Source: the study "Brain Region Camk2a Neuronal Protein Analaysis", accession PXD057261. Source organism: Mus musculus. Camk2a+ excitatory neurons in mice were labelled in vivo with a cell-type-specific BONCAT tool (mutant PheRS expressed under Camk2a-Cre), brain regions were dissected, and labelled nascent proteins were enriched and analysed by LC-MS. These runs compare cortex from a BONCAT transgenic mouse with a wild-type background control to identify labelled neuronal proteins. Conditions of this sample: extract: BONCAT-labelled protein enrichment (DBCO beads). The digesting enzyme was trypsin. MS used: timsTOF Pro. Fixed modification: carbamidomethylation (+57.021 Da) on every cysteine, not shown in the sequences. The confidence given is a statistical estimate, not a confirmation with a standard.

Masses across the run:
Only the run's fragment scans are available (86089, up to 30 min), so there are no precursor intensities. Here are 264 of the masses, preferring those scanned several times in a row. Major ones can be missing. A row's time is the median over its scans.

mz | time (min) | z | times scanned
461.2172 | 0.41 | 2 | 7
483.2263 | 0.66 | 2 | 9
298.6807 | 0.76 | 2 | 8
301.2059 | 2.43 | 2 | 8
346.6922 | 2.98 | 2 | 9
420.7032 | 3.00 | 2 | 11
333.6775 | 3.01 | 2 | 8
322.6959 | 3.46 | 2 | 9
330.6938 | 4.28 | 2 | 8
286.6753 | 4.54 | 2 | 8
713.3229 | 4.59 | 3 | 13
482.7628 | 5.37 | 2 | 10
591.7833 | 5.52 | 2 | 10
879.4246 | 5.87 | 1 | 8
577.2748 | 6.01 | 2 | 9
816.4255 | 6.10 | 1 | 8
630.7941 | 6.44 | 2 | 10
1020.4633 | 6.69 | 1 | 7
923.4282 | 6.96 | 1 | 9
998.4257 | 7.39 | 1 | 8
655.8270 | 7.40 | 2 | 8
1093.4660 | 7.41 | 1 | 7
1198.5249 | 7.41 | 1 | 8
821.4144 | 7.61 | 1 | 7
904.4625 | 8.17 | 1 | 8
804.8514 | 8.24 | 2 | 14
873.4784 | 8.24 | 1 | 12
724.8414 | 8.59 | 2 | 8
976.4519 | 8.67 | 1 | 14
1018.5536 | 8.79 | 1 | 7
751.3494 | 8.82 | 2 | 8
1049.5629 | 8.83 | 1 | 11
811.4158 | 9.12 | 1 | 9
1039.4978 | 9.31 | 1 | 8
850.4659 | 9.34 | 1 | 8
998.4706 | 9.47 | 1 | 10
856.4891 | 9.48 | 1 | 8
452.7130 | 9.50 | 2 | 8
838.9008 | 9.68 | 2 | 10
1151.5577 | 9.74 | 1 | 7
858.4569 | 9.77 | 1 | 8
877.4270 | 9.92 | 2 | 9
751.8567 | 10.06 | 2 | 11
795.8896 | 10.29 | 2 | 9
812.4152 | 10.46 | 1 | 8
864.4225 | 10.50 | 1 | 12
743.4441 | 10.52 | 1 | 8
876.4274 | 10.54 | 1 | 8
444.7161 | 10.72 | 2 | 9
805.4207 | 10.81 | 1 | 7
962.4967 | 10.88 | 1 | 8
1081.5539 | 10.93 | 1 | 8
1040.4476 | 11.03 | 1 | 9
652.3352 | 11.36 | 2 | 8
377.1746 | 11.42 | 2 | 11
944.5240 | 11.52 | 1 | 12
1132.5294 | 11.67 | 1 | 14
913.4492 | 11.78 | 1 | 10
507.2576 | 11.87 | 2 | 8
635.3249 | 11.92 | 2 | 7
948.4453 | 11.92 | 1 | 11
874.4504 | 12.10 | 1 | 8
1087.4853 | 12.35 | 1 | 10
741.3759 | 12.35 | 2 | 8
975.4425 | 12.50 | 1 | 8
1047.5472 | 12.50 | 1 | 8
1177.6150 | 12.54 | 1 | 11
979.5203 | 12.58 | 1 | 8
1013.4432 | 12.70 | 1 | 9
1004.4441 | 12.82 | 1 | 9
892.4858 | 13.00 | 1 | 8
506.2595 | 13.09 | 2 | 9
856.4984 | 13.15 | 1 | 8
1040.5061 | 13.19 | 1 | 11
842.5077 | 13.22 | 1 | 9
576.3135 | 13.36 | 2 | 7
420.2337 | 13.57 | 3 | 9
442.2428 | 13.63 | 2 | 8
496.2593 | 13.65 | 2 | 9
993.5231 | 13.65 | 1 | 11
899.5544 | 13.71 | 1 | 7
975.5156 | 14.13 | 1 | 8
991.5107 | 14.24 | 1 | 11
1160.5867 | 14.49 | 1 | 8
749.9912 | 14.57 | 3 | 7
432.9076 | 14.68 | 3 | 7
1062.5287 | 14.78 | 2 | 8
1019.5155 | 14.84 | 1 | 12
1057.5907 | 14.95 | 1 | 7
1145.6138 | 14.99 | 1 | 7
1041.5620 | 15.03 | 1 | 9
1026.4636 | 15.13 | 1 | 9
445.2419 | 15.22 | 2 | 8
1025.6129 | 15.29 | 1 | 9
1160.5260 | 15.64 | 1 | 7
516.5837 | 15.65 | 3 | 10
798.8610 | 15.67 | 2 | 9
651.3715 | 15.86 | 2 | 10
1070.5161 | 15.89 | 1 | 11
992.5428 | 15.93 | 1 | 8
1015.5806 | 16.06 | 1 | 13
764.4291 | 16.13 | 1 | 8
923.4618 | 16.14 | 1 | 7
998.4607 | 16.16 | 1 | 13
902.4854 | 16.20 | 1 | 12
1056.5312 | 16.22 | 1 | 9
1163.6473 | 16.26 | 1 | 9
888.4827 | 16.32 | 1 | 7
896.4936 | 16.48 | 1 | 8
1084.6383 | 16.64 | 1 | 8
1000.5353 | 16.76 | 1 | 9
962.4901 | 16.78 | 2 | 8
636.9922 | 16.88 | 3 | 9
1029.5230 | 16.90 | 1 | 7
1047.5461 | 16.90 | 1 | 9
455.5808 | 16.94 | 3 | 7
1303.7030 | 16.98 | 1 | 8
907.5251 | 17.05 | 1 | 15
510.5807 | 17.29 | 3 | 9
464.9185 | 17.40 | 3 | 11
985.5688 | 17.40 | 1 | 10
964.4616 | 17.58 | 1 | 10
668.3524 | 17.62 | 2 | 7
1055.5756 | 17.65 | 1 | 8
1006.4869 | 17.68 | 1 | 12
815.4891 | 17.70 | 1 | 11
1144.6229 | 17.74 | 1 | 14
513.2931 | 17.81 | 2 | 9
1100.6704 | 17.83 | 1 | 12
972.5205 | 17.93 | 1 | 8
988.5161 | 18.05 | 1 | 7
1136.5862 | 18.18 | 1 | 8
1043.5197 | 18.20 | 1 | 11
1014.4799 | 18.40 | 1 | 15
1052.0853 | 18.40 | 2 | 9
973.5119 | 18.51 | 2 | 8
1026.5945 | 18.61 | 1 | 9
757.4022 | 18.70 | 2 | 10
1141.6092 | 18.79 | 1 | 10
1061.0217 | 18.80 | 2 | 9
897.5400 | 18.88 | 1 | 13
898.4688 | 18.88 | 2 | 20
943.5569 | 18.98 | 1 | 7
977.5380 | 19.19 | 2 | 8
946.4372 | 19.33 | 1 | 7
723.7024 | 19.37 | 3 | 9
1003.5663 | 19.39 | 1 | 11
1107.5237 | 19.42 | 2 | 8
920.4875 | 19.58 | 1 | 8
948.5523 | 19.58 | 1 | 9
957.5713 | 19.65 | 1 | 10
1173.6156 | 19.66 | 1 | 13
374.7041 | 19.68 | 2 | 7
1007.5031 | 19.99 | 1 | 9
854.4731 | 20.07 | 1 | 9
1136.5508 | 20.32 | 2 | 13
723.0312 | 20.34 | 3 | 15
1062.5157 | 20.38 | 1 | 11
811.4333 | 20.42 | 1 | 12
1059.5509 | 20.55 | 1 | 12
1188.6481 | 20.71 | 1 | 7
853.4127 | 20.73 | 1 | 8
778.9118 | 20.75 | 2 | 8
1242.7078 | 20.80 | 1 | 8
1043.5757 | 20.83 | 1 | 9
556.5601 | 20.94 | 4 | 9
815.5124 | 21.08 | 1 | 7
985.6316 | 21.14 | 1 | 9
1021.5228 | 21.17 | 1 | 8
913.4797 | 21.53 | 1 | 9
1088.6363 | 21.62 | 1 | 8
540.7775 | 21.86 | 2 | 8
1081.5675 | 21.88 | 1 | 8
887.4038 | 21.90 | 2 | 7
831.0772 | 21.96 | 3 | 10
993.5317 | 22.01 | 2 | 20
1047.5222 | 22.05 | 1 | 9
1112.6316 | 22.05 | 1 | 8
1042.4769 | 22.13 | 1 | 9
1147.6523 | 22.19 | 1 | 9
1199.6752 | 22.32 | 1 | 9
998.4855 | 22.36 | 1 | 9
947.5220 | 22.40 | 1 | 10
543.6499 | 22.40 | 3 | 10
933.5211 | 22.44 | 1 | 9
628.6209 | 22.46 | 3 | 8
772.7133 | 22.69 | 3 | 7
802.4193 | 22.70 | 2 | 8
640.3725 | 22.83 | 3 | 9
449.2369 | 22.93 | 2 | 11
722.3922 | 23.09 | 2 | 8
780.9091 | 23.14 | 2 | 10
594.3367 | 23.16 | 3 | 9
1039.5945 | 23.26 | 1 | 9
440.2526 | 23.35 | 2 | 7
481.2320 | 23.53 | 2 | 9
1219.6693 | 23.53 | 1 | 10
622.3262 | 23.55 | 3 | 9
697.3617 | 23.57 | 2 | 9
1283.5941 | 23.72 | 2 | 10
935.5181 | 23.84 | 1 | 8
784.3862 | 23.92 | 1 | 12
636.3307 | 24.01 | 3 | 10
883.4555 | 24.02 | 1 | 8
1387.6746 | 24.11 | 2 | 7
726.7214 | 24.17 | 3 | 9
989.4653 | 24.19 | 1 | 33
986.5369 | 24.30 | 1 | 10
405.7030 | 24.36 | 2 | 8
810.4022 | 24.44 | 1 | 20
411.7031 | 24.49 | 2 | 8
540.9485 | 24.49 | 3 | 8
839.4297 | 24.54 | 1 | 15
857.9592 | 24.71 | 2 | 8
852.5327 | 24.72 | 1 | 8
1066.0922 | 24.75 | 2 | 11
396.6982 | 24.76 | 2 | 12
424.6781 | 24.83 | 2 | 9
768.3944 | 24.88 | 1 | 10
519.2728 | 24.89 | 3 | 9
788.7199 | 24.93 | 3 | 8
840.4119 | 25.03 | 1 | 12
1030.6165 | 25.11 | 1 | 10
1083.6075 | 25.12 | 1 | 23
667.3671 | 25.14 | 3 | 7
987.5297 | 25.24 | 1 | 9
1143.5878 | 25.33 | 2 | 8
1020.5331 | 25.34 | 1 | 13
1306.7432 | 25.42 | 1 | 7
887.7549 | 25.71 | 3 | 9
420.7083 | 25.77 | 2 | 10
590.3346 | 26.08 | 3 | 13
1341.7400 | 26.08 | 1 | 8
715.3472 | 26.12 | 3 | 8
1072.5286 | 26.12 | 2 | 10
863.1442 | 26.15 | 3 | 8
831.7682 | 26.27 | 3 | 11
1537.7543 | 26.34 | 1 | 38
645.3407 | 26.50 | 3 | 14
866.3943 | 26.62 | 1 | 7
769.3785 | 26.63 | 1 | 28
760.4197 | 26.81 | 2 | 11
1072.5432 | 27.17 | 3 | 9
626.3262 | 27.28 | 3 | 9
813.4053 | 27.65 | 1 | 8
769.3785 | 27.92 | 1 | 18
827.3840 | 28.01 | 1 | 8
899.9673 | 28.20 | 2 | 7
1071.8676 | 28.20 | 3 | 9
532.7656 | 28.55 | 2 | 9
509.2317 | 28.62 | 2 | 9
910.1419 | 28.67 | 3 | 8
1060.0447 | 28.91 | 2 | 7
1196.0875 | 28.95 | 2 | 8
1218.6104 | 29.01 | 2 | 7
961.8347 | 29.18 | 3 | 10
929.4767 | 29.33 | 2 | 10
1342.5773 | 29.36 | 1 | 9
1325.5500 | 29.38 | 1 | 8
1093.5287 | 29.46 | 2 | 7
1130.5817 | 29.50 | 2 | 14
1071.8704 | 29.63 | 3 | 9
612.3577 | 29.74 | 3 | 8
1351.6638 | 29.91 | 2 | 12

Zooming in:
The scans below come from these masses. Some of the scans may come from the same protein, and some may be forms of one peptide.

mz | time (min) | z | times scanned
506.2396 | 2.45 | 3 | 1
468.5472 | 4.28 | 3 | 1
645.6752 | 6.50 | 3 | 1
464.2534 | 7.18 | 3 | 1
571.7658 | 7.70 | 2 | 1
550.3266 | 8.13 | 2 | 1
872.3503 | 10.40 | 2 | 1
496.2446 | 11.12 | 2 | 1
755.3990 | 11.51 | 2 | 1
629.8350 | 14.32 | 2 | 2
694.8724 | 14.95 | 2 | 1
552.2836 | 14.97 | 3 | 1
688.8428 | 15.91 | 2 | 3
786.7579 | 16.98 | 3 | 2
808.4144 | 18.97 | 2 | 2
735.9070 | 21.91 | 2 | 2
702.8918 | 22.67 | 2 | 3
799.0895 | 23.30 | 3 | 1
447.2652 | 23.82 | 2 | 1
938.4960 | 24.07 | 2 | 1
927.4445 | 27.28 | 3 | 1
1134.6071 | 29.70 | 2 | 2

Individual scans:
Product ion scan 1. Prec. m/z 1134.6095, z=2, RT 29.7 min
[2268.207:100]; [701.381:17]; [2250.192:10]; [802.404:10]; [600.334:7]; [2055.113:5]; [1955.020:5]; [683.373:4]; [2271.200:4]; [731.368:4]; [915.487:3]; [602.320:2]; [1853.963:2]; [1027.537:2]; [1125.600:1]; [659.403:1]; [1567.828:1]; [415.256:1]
Hits:
1. TLVTGGATPELEALIAEENALR [highly likely, 90%]
From: Calcium-activated potassium channel subunit alpha-1 (Kcnma1, Q08460)
Marked peaks: b4 (415.256), b7 (600.334), y5 (602.320), b8-H2O (683.373), b8 (701.381), y6 (731.368), y7 (802.404), y8 (915.487), y20 2+ (1027.537), p-H2O 2+ (1125.600), y14 (1567.828), y18 (1853.963), y19 (1955.020), p (2268.207)

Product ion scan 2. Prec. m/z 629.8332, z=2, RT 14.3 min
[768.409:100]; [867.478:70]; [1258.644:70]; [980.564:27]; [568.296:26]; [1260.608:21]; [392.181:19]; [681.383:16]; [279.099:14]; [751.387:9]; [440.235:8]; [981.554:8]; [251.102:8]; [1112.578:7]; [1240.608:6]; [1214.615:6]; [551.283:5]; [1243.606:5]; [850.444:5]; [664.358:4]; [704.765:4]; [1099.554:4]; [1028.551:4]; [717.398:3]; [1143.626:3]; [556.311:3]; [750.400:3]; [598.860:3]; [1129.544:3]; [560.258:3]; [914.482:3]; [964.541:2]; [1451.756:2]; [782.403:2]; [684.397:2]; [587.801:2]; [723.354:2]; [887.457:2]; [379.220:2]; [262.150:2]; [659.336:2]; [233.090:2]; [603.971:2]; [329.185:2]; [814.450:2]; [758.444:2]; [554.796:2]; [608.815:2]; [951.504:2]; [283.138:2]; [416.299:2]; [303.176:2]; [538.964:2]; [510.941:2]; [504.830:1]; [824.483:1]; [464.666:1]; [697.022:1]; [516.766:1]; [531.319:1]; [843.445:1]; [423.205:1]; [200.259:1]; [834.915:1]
Hits:
1. DYLVSLQHQR [almost certain, 99%]
From: Traf2 and NCK-interacting protein kinase (Tnik, P83510)
Marked peaks: a2 (251.102), b2 (279.099), y2 (303.176), b3 (392.181), y3-NH3 (423.205), y3 (440.235), y4 (568.296), y5-NH3 (664.358), y5 (681.383), y6-H2O (750.400), y6-NH3 (751.387), y6 (768.409), y7-NH3 (850.444), y7 (867.478), y8 (980.564), y9 (1143.626), p (1258.644)

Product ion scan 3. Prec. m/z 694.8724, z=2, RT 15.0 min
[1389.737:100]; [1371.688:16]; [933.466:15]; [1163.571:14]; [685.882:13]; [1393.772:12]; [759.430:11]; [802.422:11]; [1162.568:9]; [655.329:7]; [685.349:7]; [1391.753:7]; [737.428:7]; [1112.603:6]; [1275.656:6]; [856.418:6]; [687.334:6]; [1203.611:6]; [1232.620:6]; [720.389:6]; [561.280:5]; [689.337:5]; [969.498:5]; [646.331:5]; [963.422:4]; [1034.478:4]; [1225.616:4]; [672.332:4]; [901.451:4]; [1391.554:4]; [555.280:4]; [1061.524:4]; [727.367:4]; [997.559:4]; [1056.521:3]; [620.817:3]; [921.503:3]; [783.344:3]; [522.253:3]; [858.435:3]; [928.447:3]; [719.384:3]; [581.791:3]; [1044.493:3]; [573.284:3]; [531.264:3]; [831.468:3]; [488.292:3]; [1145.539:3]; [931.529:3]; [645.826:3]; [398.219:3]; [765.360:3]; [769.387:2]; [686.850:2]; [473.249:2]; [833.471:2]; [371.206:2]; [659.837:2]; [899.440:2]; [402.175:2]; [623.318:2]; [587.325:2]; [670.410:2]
Hits:
1. IITQMLQYHNK [almost certain, 99%]
From: Calcium-activated potassium channel subunit alpha-1 (Kcnma1, Q08460)
Marked peaks: y3 (398.219), y8 2+ (531.264), y4 (561.280), y9-NH3 2+ (573.284), y9 2+ (581.791), b5 (587.325), y5 (689.337), y6 (802.422), y7 (933.466), y8-NH3 (1044.493), y8 (1061.524), y9-NH3 (1145.539), y9 (1162.568), b10-NH3 (1225.616), y10 (1275.656)

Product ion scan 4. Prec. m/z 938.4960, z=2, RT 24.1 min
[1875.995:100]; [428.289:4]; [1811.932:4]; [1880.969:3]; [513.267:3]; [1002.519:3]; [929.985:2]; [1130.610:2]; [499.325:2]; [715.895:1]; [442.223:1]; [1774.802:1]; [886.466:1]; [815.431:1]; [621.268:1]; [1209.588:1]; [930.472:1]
Hits:
1. FVAELWKDEIQTIQR [about even, 60%]
2. anything else [about even, 40%]
From: Myosin-10 (Myh10, Q5SV64), if the peptide is right
Marked peaks: y13 2+ (815.431), p-NH3 2+ (929.985), y8 (1002.519), y9 (1130.610), p (1875.995)

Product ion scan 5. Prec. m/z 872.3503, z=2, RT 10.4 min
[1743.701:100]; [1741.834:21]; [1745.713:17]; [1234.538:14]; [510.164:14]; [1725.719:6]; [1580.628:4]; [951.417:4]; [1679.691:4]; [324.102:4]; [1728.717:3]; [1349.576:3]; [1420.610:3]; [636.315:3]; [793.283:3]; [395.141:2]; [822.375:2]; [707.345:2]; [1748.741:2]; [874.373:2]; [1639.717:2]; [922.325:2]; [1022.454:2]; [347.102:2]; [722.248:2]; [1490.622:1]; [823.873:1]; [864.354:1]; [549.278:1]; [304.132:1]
Hits:
1. YCADPDAEDASNIM(+15.99)R [almost certain, 99%]
From: Calcium-activated potassium channel subunit alpha-1 (Kcnma1, Q08460)
Marked peaks: b2 (324.102), internal-CAD (347.102), b3 (395.141), b4 (510.164), y4 (549.278), y5 (636.315), y6 (707.345), b6 (722.248), b7 (793.283), y7 (822.375), b8 (922.325), y8 (951.417), y9 (1022.454), y11 (1234.538), y12 (1349.576), y13 (1420.610), y14 (1580.628), p (1743.701)

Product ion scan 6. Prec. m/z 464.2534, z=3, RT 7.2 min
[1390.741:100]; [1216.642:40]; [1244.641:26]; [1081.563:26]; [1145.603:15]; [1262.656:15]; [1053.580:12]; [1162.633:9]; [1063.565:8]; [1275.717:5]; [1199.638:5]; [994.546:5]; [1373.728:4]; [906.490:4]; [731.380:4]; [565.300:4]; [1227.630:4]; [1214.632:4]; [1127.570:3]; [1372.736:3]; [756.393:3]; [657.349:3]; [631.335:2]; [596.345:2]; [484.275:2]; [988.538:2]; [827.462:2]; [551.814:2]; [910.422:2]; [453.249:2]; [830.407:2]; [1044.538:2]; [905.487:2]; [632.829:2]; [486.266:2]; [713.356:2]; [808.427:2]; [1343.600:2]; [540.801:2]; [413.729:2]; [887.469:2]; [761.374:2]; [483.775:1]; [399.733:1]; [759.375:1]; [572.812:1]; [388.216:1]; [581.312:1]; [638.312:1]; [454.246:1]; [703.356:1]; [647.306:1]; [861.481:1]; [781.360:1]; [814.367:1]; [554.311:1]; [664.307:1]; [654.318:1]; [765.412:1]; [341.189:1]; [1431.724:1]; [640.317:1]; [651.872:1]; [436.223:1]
Hits:
1. DITRPSRPASYK [almost certain, 99%]
From: a variant or close relative of Traf2 and NCK-interacting protein kinase (Tnik, P83510)
Marked peaks: y10 3+ (388.216), b7 2+ (413.729), y8 2+ (453.249), b4 (486.266), y5 (565.300), y10-H2O 2+ (572.812), y7 (808.427), y8-H2O (887.469), y8 (905.487), b8-NH3 (906.490), b9 (994.546), a10 (1053.580), b10-H2O (1063.565), b10 (1081.563), y10-NH3 (1145.603), y10 (1162.633), a11 (1216.642), b11-NH3 (1227.630), b11 (1244.641), y11 (1275.717), p (1390.741)

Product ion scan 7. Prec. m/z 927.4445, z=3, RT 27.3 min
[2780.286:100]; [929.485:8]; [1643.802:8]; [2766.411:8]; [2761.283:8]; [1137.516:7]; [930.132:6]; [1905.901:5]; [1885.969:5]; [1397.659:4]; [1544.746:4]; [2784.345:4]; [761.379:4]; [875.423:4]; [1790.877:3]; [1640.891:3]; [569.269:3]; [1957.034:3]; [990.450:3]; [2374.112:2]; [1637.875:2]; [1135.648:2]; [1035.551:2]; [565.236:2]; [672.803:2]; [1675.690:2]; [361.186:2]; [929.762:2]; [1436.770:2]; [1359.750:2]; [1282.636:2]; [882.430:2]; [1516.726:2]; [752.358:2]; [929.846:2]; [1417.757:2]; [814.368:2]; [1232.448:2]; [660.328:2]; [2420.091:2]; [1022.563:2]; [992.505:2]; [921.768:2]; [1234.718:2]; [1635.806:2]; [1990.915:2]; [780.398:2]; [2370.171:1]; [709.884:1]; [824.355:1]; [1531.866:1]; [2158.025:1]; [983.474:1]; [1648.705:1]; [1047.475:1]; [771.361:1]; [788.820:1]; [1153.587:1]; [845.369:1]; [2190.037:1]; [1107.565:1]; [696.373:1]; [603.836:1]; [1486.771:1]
Hits:
1. AQALDRDGNLVEDFVFDGGTGEIADR [highly likely, 90%]
From: L-2-hydroxyglutarate dehydrogenase, mitochondrial (L2hgdh, Q91YP0)
Marked peaks: y3 (361.186), y11 2+ (569.269), y6 (660.328), b7-H2O (752.358), y7 (761.379), y15 2+ (814.368), y9 (875.423), p-NH3 3+ (921.768), y10 (990.450), y11 (1137.516), b11 (1153.587), b12 (1282.636), b13 (1397.659), b14 (1544.746), b15 (1643.802), b16 (1790.877), b17 (1905.901)

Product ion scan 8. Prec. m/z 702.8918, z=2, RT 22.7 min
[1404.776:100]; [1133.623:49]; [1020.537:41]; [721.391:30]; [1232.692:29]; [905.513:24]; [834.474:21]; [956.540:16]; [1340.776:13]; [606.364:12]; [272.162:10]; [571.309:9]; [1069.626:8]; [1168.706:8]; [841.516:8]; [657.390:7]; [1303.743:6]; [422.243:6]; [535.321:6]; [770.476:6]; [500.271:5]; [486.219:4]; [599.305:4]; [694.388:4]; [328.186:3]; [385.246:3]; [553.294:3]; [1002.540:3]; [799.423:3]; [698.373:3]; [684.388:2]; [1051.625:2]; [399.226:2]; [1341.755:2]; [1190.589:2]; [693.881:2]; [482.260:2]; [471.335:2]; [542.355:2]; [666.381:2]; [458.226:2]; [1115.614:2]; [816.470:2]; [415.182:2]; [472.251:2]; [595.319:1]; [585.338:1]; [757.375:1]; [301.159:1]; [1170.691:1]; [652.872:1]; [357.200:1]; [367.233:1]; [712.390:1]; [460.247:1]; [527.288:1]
Hits:
1. TAVLDAIDALM(+15.99)KK [almost certain, 99%]
From: Ran GTPase-activating protein 1 (Rangap1, P46061)
Marked peaks: b3 (272.162), internal-VLD (328.186), b4-H2O (367.233), b4 (385.246), internal-AVLD (399.226), internal-DAID (415.182), y3 (422.243), b5-H2O (482.260), b5 (500.271), b6-H2O (553.294), b6 (571.309), y5 (606.364), y6-CH4SO (657.390), b7-H2O (666.381), b7 (684.388), p-H2O 2+ (693.881), y6 (721.391), y7-CH4SO (770.476), b8 (799.423), y7-H2O (816.470), y7 (834.474), y8-CH4SO (841.516), y8 (905.513), y9-CH4SO (956.540), y9 (1020.537), y10-CH4SO (1069.626), y10-H2O (1115.614), y10 (1133.623), y11 (1232.692), p (1404.776)

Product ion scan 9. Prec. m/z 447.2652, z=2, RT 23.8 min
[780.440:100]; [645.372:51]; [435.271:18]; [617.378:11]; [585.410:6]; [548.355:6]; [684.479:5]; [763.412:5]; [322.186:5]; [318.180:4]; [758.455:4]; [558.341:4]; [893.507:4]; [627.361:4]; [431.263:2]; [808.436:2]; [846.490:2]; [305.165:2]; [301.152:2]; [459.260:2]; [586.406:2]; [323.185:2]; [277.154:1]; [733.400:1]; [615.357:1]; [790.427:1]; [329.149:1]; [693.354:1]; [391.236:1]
Hits:
1. LYS(-18.01)LLFR [highly likely, 90%]
From: Cytochrome b-c1 complex subunit 9 (Uqcr10, Q8R1I1)
Marked peaks: b2 (277.154), a3 (318.180), y2 (322.186), a4 (431.263), y3 (435.271), b4 (459.260), y4 (548.355), y5 (617.378), y6-NH3 (763.412), y6 (780.440)

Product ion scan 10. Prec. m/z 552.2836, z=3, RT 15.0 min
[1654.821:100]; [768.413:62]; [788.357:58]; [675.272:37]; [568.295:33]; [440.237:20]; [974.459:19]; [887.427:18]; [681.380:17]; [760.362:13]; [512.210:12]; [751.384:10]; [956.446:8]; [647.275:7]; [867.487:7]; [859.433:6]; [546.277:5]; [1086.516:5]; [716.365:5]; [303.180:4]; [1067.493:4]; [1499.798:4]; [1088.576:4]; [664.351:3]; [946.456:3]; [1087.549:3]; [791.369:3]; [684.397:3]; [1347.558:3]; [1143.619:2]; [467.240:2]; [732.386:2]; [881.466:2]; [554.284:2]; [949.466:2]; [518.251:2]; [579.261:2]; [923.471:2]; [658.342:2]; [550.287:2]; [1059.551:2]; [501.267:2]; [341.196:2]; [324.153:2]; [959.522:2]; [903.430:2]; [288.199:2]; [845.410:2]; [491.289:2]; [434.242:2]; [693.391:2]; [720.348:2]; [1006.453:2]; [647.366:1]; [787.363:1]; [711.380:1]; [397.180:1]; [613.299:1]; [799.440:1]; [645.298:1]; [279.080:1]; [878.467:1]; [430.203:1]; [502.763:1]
Relative to scan 2, the neutral mass is about 396.18 Da heavier. Shared peaks include scan 2's y2, y3, y4, y5, y6, y7 and y9. Moved by the same mass: scan 2's b2 to 675.272 (b5 here), b3 to 788.357 (b6 here).
Hits:
1. (-17.03)-QERDYLVSLQHQR [almost certain, 99%]
From: Traf2 and NCK-interacting protein kinase (Tnik, P83510)
Marked peaks: y2 (303.180), y5 2+ (341.196), b3 (397.180), y7 2+ (434.242), y3 (440.237), b4 (512.210), p-H2O 3+ (546.277), y4-H2O (550.287), y4 (568.295), a5 (647.275), y5-NH3 (664.351), b5 (675.272), y5 (681.380), y6-NH3 (751.384), a6 (760.362), y6 (768.413), b6 (788.357), a7 (859.433), y7 (867.487), b7 (887.427), b8-H2O (956.446), b8 (974.459), a9 (1059.551), b9 (1087.549), y9 (1143.619), p (1654.821)

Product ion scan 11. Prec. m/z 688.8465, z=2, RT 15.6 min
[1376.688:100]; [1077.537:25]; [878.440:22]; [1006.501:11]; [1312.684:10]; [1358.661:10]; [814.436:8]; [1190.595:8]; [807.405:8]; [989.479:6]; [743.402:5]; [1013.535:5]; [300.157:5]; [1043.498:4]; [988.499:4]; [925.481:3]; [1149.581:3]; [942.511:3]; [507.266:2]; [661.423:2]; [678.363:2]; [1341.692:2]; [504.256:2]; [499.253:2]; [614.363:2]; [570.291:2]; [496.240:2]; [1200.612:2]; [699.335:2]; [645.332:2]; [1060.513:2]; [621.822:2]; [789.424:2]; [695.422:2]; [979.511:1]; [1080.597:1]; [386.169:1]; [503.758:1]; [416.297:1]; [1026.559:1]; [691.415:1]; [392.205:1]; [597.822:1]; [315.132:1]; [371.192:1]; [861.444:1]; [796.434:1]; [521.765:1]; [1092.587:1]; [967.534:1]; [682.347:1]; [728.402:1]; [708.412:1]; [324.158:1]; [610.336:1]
Hits:
1. DAIAQAEM(+15.99)DLKR [almost certain, 99%]
From: Calcium uniporter protein, mitochondrial (Mcu, Q3UMR5)
Marked peaks: b3 (300.157), b4 (371.192), y3 (416.297), b5 (499.253), y8 2+ (503.758), b6 (570.291), y5-CH4SO (614.363), y5 (678.363), b7 (699.335), y6-CH4SO (743.402), y6 (807.405), y7 (878.440), y8-H2O (988.499), y8-NH3 (989.479), y8 (1006.501), y9-CH4SO (1013.535), y9-NH3 (1060.513), y9 (1077.537), p (1376.688)

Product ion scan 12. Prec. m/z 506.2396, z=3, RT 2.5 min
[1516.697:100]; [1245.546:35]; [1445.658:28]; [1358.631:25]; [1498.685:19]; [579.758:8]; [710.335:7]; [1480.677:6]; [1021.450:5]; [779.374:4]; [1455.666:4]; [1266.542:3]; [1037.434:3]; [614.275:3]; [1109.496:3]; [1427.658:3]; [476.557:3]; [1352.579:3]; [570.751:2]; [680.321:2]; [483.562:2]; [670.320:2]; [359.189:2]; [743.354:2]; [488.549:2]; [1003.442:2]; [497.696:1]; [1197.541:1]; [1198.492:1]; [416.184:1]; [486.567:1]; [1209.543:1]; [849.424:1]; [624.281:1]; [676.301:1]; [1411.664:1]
Hits:
1. ASLSHSSHSSQSSSK [almost certain, 99%]
From: Calcium-activated potassium channel subunit alpha-1 (Kcnma1, Q08460)
Marked peaks: b4 (359.189), y11-H2O 2+ (570.751), y11 2+ (579.758), y12-H2O 2+ (614.275), b7 (670.320), y7 (710.335), y10-H2O (1003.442), y10 (1021.450), b11 (1109.496), y12 (1245.546), b13-NH3 (1266.542), b14-H2O (1352.579), y13 (1358.631), y14-H2O (1427.658), y14 (1445.658), p (1516.697)

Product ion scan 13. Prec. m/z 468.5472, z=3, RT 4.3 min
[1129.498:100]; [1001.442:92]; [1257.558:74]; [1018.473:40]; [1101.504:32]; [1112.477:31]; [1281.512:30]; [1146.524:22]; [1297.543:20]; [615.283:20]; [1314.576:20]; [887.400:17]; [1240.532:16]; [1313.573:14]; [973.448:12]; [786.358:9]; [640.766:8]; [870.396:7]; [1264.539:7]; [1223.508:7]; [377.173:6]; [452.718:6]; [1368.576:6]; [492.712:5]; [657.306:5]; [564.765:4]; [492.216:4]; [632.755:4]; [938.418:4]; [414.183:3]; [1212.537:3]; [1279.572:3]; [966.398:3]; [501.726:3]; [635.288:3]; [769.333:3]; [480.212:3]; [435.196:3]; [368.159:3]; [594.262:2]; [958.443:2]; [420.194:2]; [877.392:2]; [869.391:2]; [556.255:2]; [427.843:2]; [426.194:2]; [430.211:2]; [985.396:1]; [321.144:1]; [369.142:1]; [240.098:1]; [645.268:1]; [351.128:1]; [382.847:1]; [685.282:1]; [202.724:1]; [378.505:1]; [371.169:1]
Hits:
1. RRDNDETNQQGA [highly likely, 90%]
From: Ubiquitin carboxyl-terminal hydrolase 39 (Usp39, Q3TIX9)
Marked peaks: internal-NQQ (371.169), b7-H2O 2+ (435.196), b8-H2O 2+ (492.216), b8-NH3 2+ (492.712), b5 (657.306), b6 (786.358), b7-H2O (869.391), b7 (887.400), a8 (973.448), b8 (1001.442), a9 (1101.504), b9-NH3 (1112.477), b9 (1129.498), b10-NH3 (1240.532), b10 (1257.558), b11-NH3 (1297.543), b11 (1314.576)

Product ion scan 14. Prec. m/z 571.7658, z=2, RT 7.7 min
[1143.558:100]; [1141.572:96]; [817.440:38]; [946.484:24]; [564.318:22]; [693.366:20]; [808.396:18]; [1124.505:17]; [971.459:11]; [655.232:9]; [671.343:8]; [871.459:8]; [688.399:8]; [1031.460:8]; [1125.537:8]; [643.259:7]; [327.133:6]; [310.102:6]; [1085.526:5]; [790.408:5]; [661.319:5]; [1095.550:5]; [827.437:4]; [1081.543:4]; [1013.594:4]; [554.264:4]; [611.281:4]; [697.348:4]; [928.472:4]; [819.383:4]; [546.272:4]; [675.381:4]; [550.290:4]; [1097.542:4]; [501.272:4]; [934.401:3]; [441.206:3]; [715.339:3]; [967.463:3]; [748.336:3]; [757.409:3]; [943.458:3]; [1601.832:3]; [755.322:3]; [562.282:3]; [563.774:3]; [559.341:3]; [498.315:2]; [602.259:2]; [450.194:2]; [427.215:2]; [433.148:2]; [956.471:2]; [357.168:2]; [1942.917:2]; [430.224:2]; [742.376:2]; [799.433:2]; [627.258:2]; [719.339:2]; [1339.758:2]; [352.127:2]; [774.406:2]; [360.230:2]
Hits:
1. GNYDEGFGRK [highly likely, 90%]
From: LIM domain-containing protein 2 (Limd2, Q8BGB5)
Marked peaks: y3 (360.230), y5 (564.318), y6 (693.366), y7 (808.396), y8 (971.459)

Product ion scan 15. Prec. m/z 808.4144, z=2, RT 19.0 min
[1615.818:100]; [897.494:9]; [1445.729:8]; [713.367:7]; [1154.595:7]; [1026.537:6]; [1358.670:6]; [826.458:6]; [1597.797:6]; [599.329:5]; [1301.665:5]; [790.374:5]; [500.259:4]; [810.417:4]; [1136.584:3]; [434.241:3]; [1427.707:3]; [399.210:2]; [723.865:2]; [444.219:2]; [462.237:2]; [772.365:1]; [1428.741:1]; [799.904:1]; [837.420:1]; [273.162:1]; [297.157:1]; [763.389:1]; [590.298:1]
Hits:
1. GLSGFQEALNVTSHR [almost certain, 99%]
From: Traf2 and NCK-interacting protein kinase (Tnik, P83510)
Marked peaks: b4-H2O (297.157), y3 (399.210), a5 (434.241), b5 (462.237), y4 (500.259), b6 (590.298), y5 (599.329), y6 (713.367), b8-H2O (772.365), b8 (790.374), p-NH3 2+ (799.904), y7 (826.458), y8 (897.494), y9 (1026.537), y10-H2O (1136.584), y10 (1154.595), y11 (1301.665), y13-H2O (1427.707), y13 (1445.729), p (1615.818)

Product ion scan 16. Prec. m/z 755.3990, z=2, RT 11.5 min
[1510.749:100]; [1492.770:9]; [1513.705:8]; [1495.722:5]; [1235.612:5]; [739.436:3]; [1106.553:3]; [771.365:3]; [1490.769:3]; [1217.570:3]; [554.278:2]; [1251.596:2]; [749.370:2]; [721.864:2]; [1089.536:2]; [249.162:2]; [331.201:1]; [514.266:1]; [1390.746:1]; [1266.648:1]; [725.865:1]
Hits:
1. RLEDEQPPTLSPK [highly likely, 90%]
From: Calcium-activated potassium channel subunit alpha-1 (Kcnma1, Q08460)
Marked peaks: y3 (331.201), b4 (514.266), y7 (739.436), b6 (771.365), b11 (1266.648)

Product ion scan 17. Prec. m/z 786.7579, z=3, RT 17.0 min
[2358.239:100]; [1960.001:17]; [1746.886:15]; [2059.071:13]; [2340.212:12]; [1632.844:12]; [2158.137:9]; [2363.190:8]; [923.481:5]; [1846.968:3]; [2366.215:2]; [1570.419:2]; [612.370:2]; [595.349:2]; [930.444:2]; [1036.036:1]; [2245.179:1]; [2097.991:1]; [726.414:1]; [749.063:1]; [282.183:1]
Hits:
1. ISVVNVNPTNIRPHSDTPEIR [highly likely, 90%]
From: Traf2 and NCK-interacting protein kinase (Tnik, P83510)
Marked peaks: b3-H2O (282.183), b6-NH3 (595.349), b6 (612.370), b7 (726.414), y20 3+ (749.063), y16 2+ (923.481), b19 2+ (1036.036), y14 (1632.844), y15 (1746.886), y17 (1960.001), y18 (2059.071), y19 (2158.137), y20 (2245.179), p (2358.239)

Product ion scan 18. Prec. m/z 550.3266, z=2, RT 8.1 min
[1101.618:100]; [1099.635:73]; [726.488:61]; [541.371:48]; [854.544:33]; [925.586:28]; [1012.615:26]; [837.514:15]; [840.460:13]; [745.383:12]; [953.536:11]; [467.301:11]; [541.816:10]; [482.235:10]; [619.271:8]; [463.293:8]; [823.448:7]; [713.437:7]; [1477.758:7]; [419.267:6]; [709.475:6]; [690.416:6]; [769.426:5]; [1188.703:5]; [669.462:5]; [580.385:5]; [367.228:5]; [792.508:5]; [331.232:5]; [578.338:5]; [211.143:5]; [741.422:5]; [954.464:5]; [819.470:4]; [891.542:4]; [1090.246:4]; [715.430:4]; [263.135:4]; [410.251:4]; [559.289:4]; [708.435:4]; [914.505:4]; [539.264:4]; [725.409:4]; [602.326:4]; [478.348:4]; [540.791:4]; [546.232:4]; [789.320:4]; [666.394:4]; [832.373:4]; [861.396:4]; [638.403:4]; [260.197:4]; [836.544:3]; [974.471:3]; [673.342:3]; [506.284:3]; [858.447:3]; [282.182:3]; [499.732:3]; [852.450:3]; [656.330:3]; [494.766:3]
Hits:
1. SSAQGKPLALK [almost certain, 99%]
From: Ran GTPase-activating protein 1 (Rangap1, P46061)
Marked peaks: internal-PL (211.143), y2 (260.197), internal-PLA (282.182), y3 (331.232), y8-NH3 2+ (419.267), y9 2+ (463.293), y5 (541.371), p-NH3 2+ (541.816), b6 (559.289), b7 (656.330), y6 (669.462), y7 (726.488), a8 (741.422), b8 (769.426), y8-NH3 (837.514), b9 (840.460), y8 (854.544), y9 (925.586), b10 (953.536), y10 (1012.615)

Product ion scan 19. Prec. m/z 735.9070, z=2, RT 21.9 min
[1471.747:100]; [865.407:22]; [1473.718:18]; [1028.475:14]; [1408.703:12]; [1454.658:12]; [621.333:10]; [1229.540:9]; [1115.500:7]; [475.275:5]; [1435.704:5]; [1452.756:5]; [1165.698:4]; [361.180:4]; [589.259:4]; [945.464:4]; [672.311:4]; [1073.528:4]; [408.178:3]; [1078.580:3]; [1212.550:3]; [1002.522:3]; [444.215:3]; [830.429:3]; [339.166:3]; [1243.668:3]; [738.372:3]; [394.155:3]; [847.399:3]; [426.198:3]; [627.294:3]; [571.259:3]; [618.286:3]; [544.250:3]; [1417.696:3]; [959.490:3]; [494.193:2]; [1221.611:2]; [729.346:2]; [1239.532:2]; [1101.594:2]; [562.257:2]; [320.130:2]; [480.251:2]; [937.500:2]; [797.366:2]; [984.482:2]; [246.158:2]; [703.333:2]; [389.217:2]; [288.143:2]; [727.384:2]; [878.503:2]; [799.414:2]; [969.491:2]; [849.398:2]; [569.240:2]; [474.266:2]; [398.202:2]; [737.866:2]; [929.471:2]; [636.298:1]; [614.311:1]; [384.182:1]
Hits:
1. (-17.03)-QHGPPSIVVAIAGNK [about even, 60%]
2. anything else [about even, 40%]
From: Ras-related protein Rab-22A (Rab22a, P35285), if the peptide is right
Marked peaks: y4 (389.217), b6-H2O (569.240), p-NH3 2+ (727.384), b8 (799.414), y12 (1165.698)
Looks chimeric with: ELNSYEDFLDAR, charge 2, m/z 736.34; its peaks: y2 (246.158), y3 (361.180), y4 (474.266), y5 (621.333), y7 (865.407), y8 (1028.475), y9 (1115.500), y10 (1229.540)

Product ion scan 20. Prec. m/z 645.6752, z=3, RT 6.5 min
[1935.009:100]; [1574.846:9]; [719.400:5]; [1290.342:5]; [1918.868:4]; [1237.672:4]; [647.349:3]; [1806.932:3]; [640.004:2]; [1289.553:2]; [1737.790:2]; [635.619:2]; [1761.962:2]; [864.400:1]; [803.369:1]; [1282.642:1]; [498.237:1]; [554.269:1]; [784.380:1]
Hits:
1. SSSVHSIPSTANRPNRPK [about even, 60%]
2. anything else [about even, 40%]
From: Calcium-activated potassium channel subunit alpha-1 (Kcnma1, Q08460), if the peptide is right
Marked peaks: b5 (498.237), p-NH3 3+ (640.004), y13 2+ (719.400), y11 (1237.672), y14 (1574.846), p (1935.009)

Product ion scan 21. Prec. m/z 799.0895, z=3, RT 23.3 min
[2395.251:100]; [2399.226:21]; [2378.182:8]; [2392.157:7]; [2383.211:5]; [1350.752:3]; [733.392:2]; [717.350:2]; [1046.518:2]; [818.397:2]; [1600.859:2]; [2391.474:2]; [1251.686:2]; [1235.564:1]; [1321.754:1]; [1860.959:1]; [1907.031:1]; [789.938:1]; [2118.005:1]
Hits:
1. SFADLQHKPLLVDLTVEEGQR [about even, 60%]
2. anything else [about even, 40%]
From: Traf2 and NCK-interacting protein kinase (Tnik, P83510), if the peptide is right
Marked peaks: y6 (717.350), y14-H2O 2+ (789.938), y7 (818.397), y9 (1046.518), b17 (1907.031), p (2395.251)

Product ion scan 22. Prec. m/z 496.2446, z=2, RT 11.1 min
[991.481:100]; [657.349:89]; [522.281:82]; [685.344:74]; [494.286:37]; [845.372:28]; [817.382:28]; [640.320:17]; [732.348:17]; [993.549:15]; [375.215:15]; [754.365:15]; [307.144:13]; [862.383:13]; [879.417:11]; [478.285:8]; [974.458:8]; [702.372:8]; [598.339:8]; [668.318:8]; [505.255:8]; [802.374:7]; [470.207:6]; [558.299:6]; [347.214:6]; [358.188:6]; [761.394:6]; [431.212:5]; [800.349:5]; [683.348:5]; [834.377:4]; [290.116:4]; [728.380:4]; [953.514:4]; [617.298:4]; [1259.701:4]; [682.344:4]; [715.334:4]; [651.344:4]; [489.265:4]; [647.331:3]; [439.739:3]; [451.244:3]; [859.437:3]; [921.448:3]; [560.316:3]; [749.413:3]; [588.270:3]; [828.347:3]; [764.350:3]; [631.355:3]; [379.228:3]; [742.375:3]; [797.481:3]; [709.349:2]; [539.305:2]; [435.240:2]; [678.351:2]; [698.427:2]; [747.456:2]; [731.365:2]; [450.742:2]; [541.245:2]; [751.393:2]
Hits:
1. RAFFYCK [almost certain, 98%]
From: Calcium-activated potassium channel subunit alpha-1 (Kcnma1, Q08460)
Marked peaks: y2-NH3 (290.116), y2 (307.144), a3 (347.214), b3-NH3 (358.188), b3 (375.215), y3 (470.207), a4 (494.286), b4-NH3 (505.255), b4 (522.281), a5 (657.349), b5-NH3 (668.318), b5 (685.344), y5 (764.350), a6 (817.382), b6-NH3 (828.347), b6 (845.372), p (991.481)

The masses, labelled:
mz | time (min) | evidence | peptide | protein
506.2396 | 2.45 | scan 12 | ASLSHSSHSSQSSSK | Kcnma1
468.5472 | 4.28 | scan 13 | RRDNDETNQQGA | Usp39
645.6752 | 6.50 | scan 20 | SSSVHSIPSTANRPNRPK (uncertain) | Kcnma1, if the peptide is right
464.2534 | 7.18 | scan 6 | DITRPSRPASYK | a variant or close relative of Tnik
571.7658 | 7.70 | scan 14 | GNYDEGFGRK | Limd2
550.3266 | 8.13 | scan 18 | SSAQGKPLALK | Rangap1
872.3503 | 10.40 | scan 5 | YCADPDAEDASNIM(+15.99)R | Kcnma1
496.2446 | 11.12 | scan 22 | RAFFYCK | Kcnma1
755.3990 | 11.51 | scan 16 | RLEDEQPPTLSPK | Kcnma1
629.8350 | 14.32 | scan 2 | DYLVSLQHQR | Tnik
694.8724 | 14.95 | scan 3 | IITQMLQYHNK | Kcnma1
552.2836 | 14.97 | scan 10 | (-17.03)-QERDYLVSLQHQR | Tnik
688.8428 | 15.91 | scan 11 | DAIAQAEM(+15.99)DLKR | Mcu
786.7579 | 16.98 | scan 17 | ISVVNVNPTNIRPHSDTPEIR | Tnik
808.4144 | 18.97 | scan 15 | GLSGFQEALNVTSHR | Tnik
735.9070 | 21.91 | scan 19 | (-17.03)-QHGPPSIVVAIAGNK (uncertain) | Rab22a, if the peptide is right
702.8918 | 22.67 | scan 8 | TAVLDAIDALM(+15.99)KK | Rangap1
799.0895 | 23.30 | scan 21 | SFADLQHKPLLVDLTVEEGQR (uncertain) | Tnik, if the peptide is right
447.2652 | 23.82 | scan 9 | LYS(-18.01)LLFR | Uqcr10
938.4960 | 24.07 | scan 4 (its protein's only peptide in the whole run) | FVAELWKDEIQTIQR (uncertain) | Myh10, if the peptide is right (rests on one peptide)
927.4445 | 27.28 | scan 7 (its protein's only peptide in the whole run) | AQALDRDGNLVEDFVFDGGTGEIADR | L2hgdh (rests on one peptide)
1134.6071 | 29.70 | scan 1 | TLVTGGATPELEALIAEENALR | Kcnma1

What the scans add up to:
- Scans 1, 3, 5, 12, 16 and 22: 6 peptides of Calcium-activated potassium channel subunit alpha-1 (Kcnma1, Q08460). These scans cover residues 494-508, 521-531, 676-682, 701-713, 1035-1056 and 1160-1174 of its 1209 residues. Scan 20 may belong here too.
- Scans 2, 6, 10, 15 and 17: 5 peptides of Traf2 and NCK-interacting protein kinase (Tnik, P83510) or of its close relatives. Scan 21 may belong here too.
- Scans 8 and 18: 2 peptides of Ran GTPase-activating protein 1 (Rangap1, P46061). These scans cover residues 173-183 and 490-502 of its 589 residues.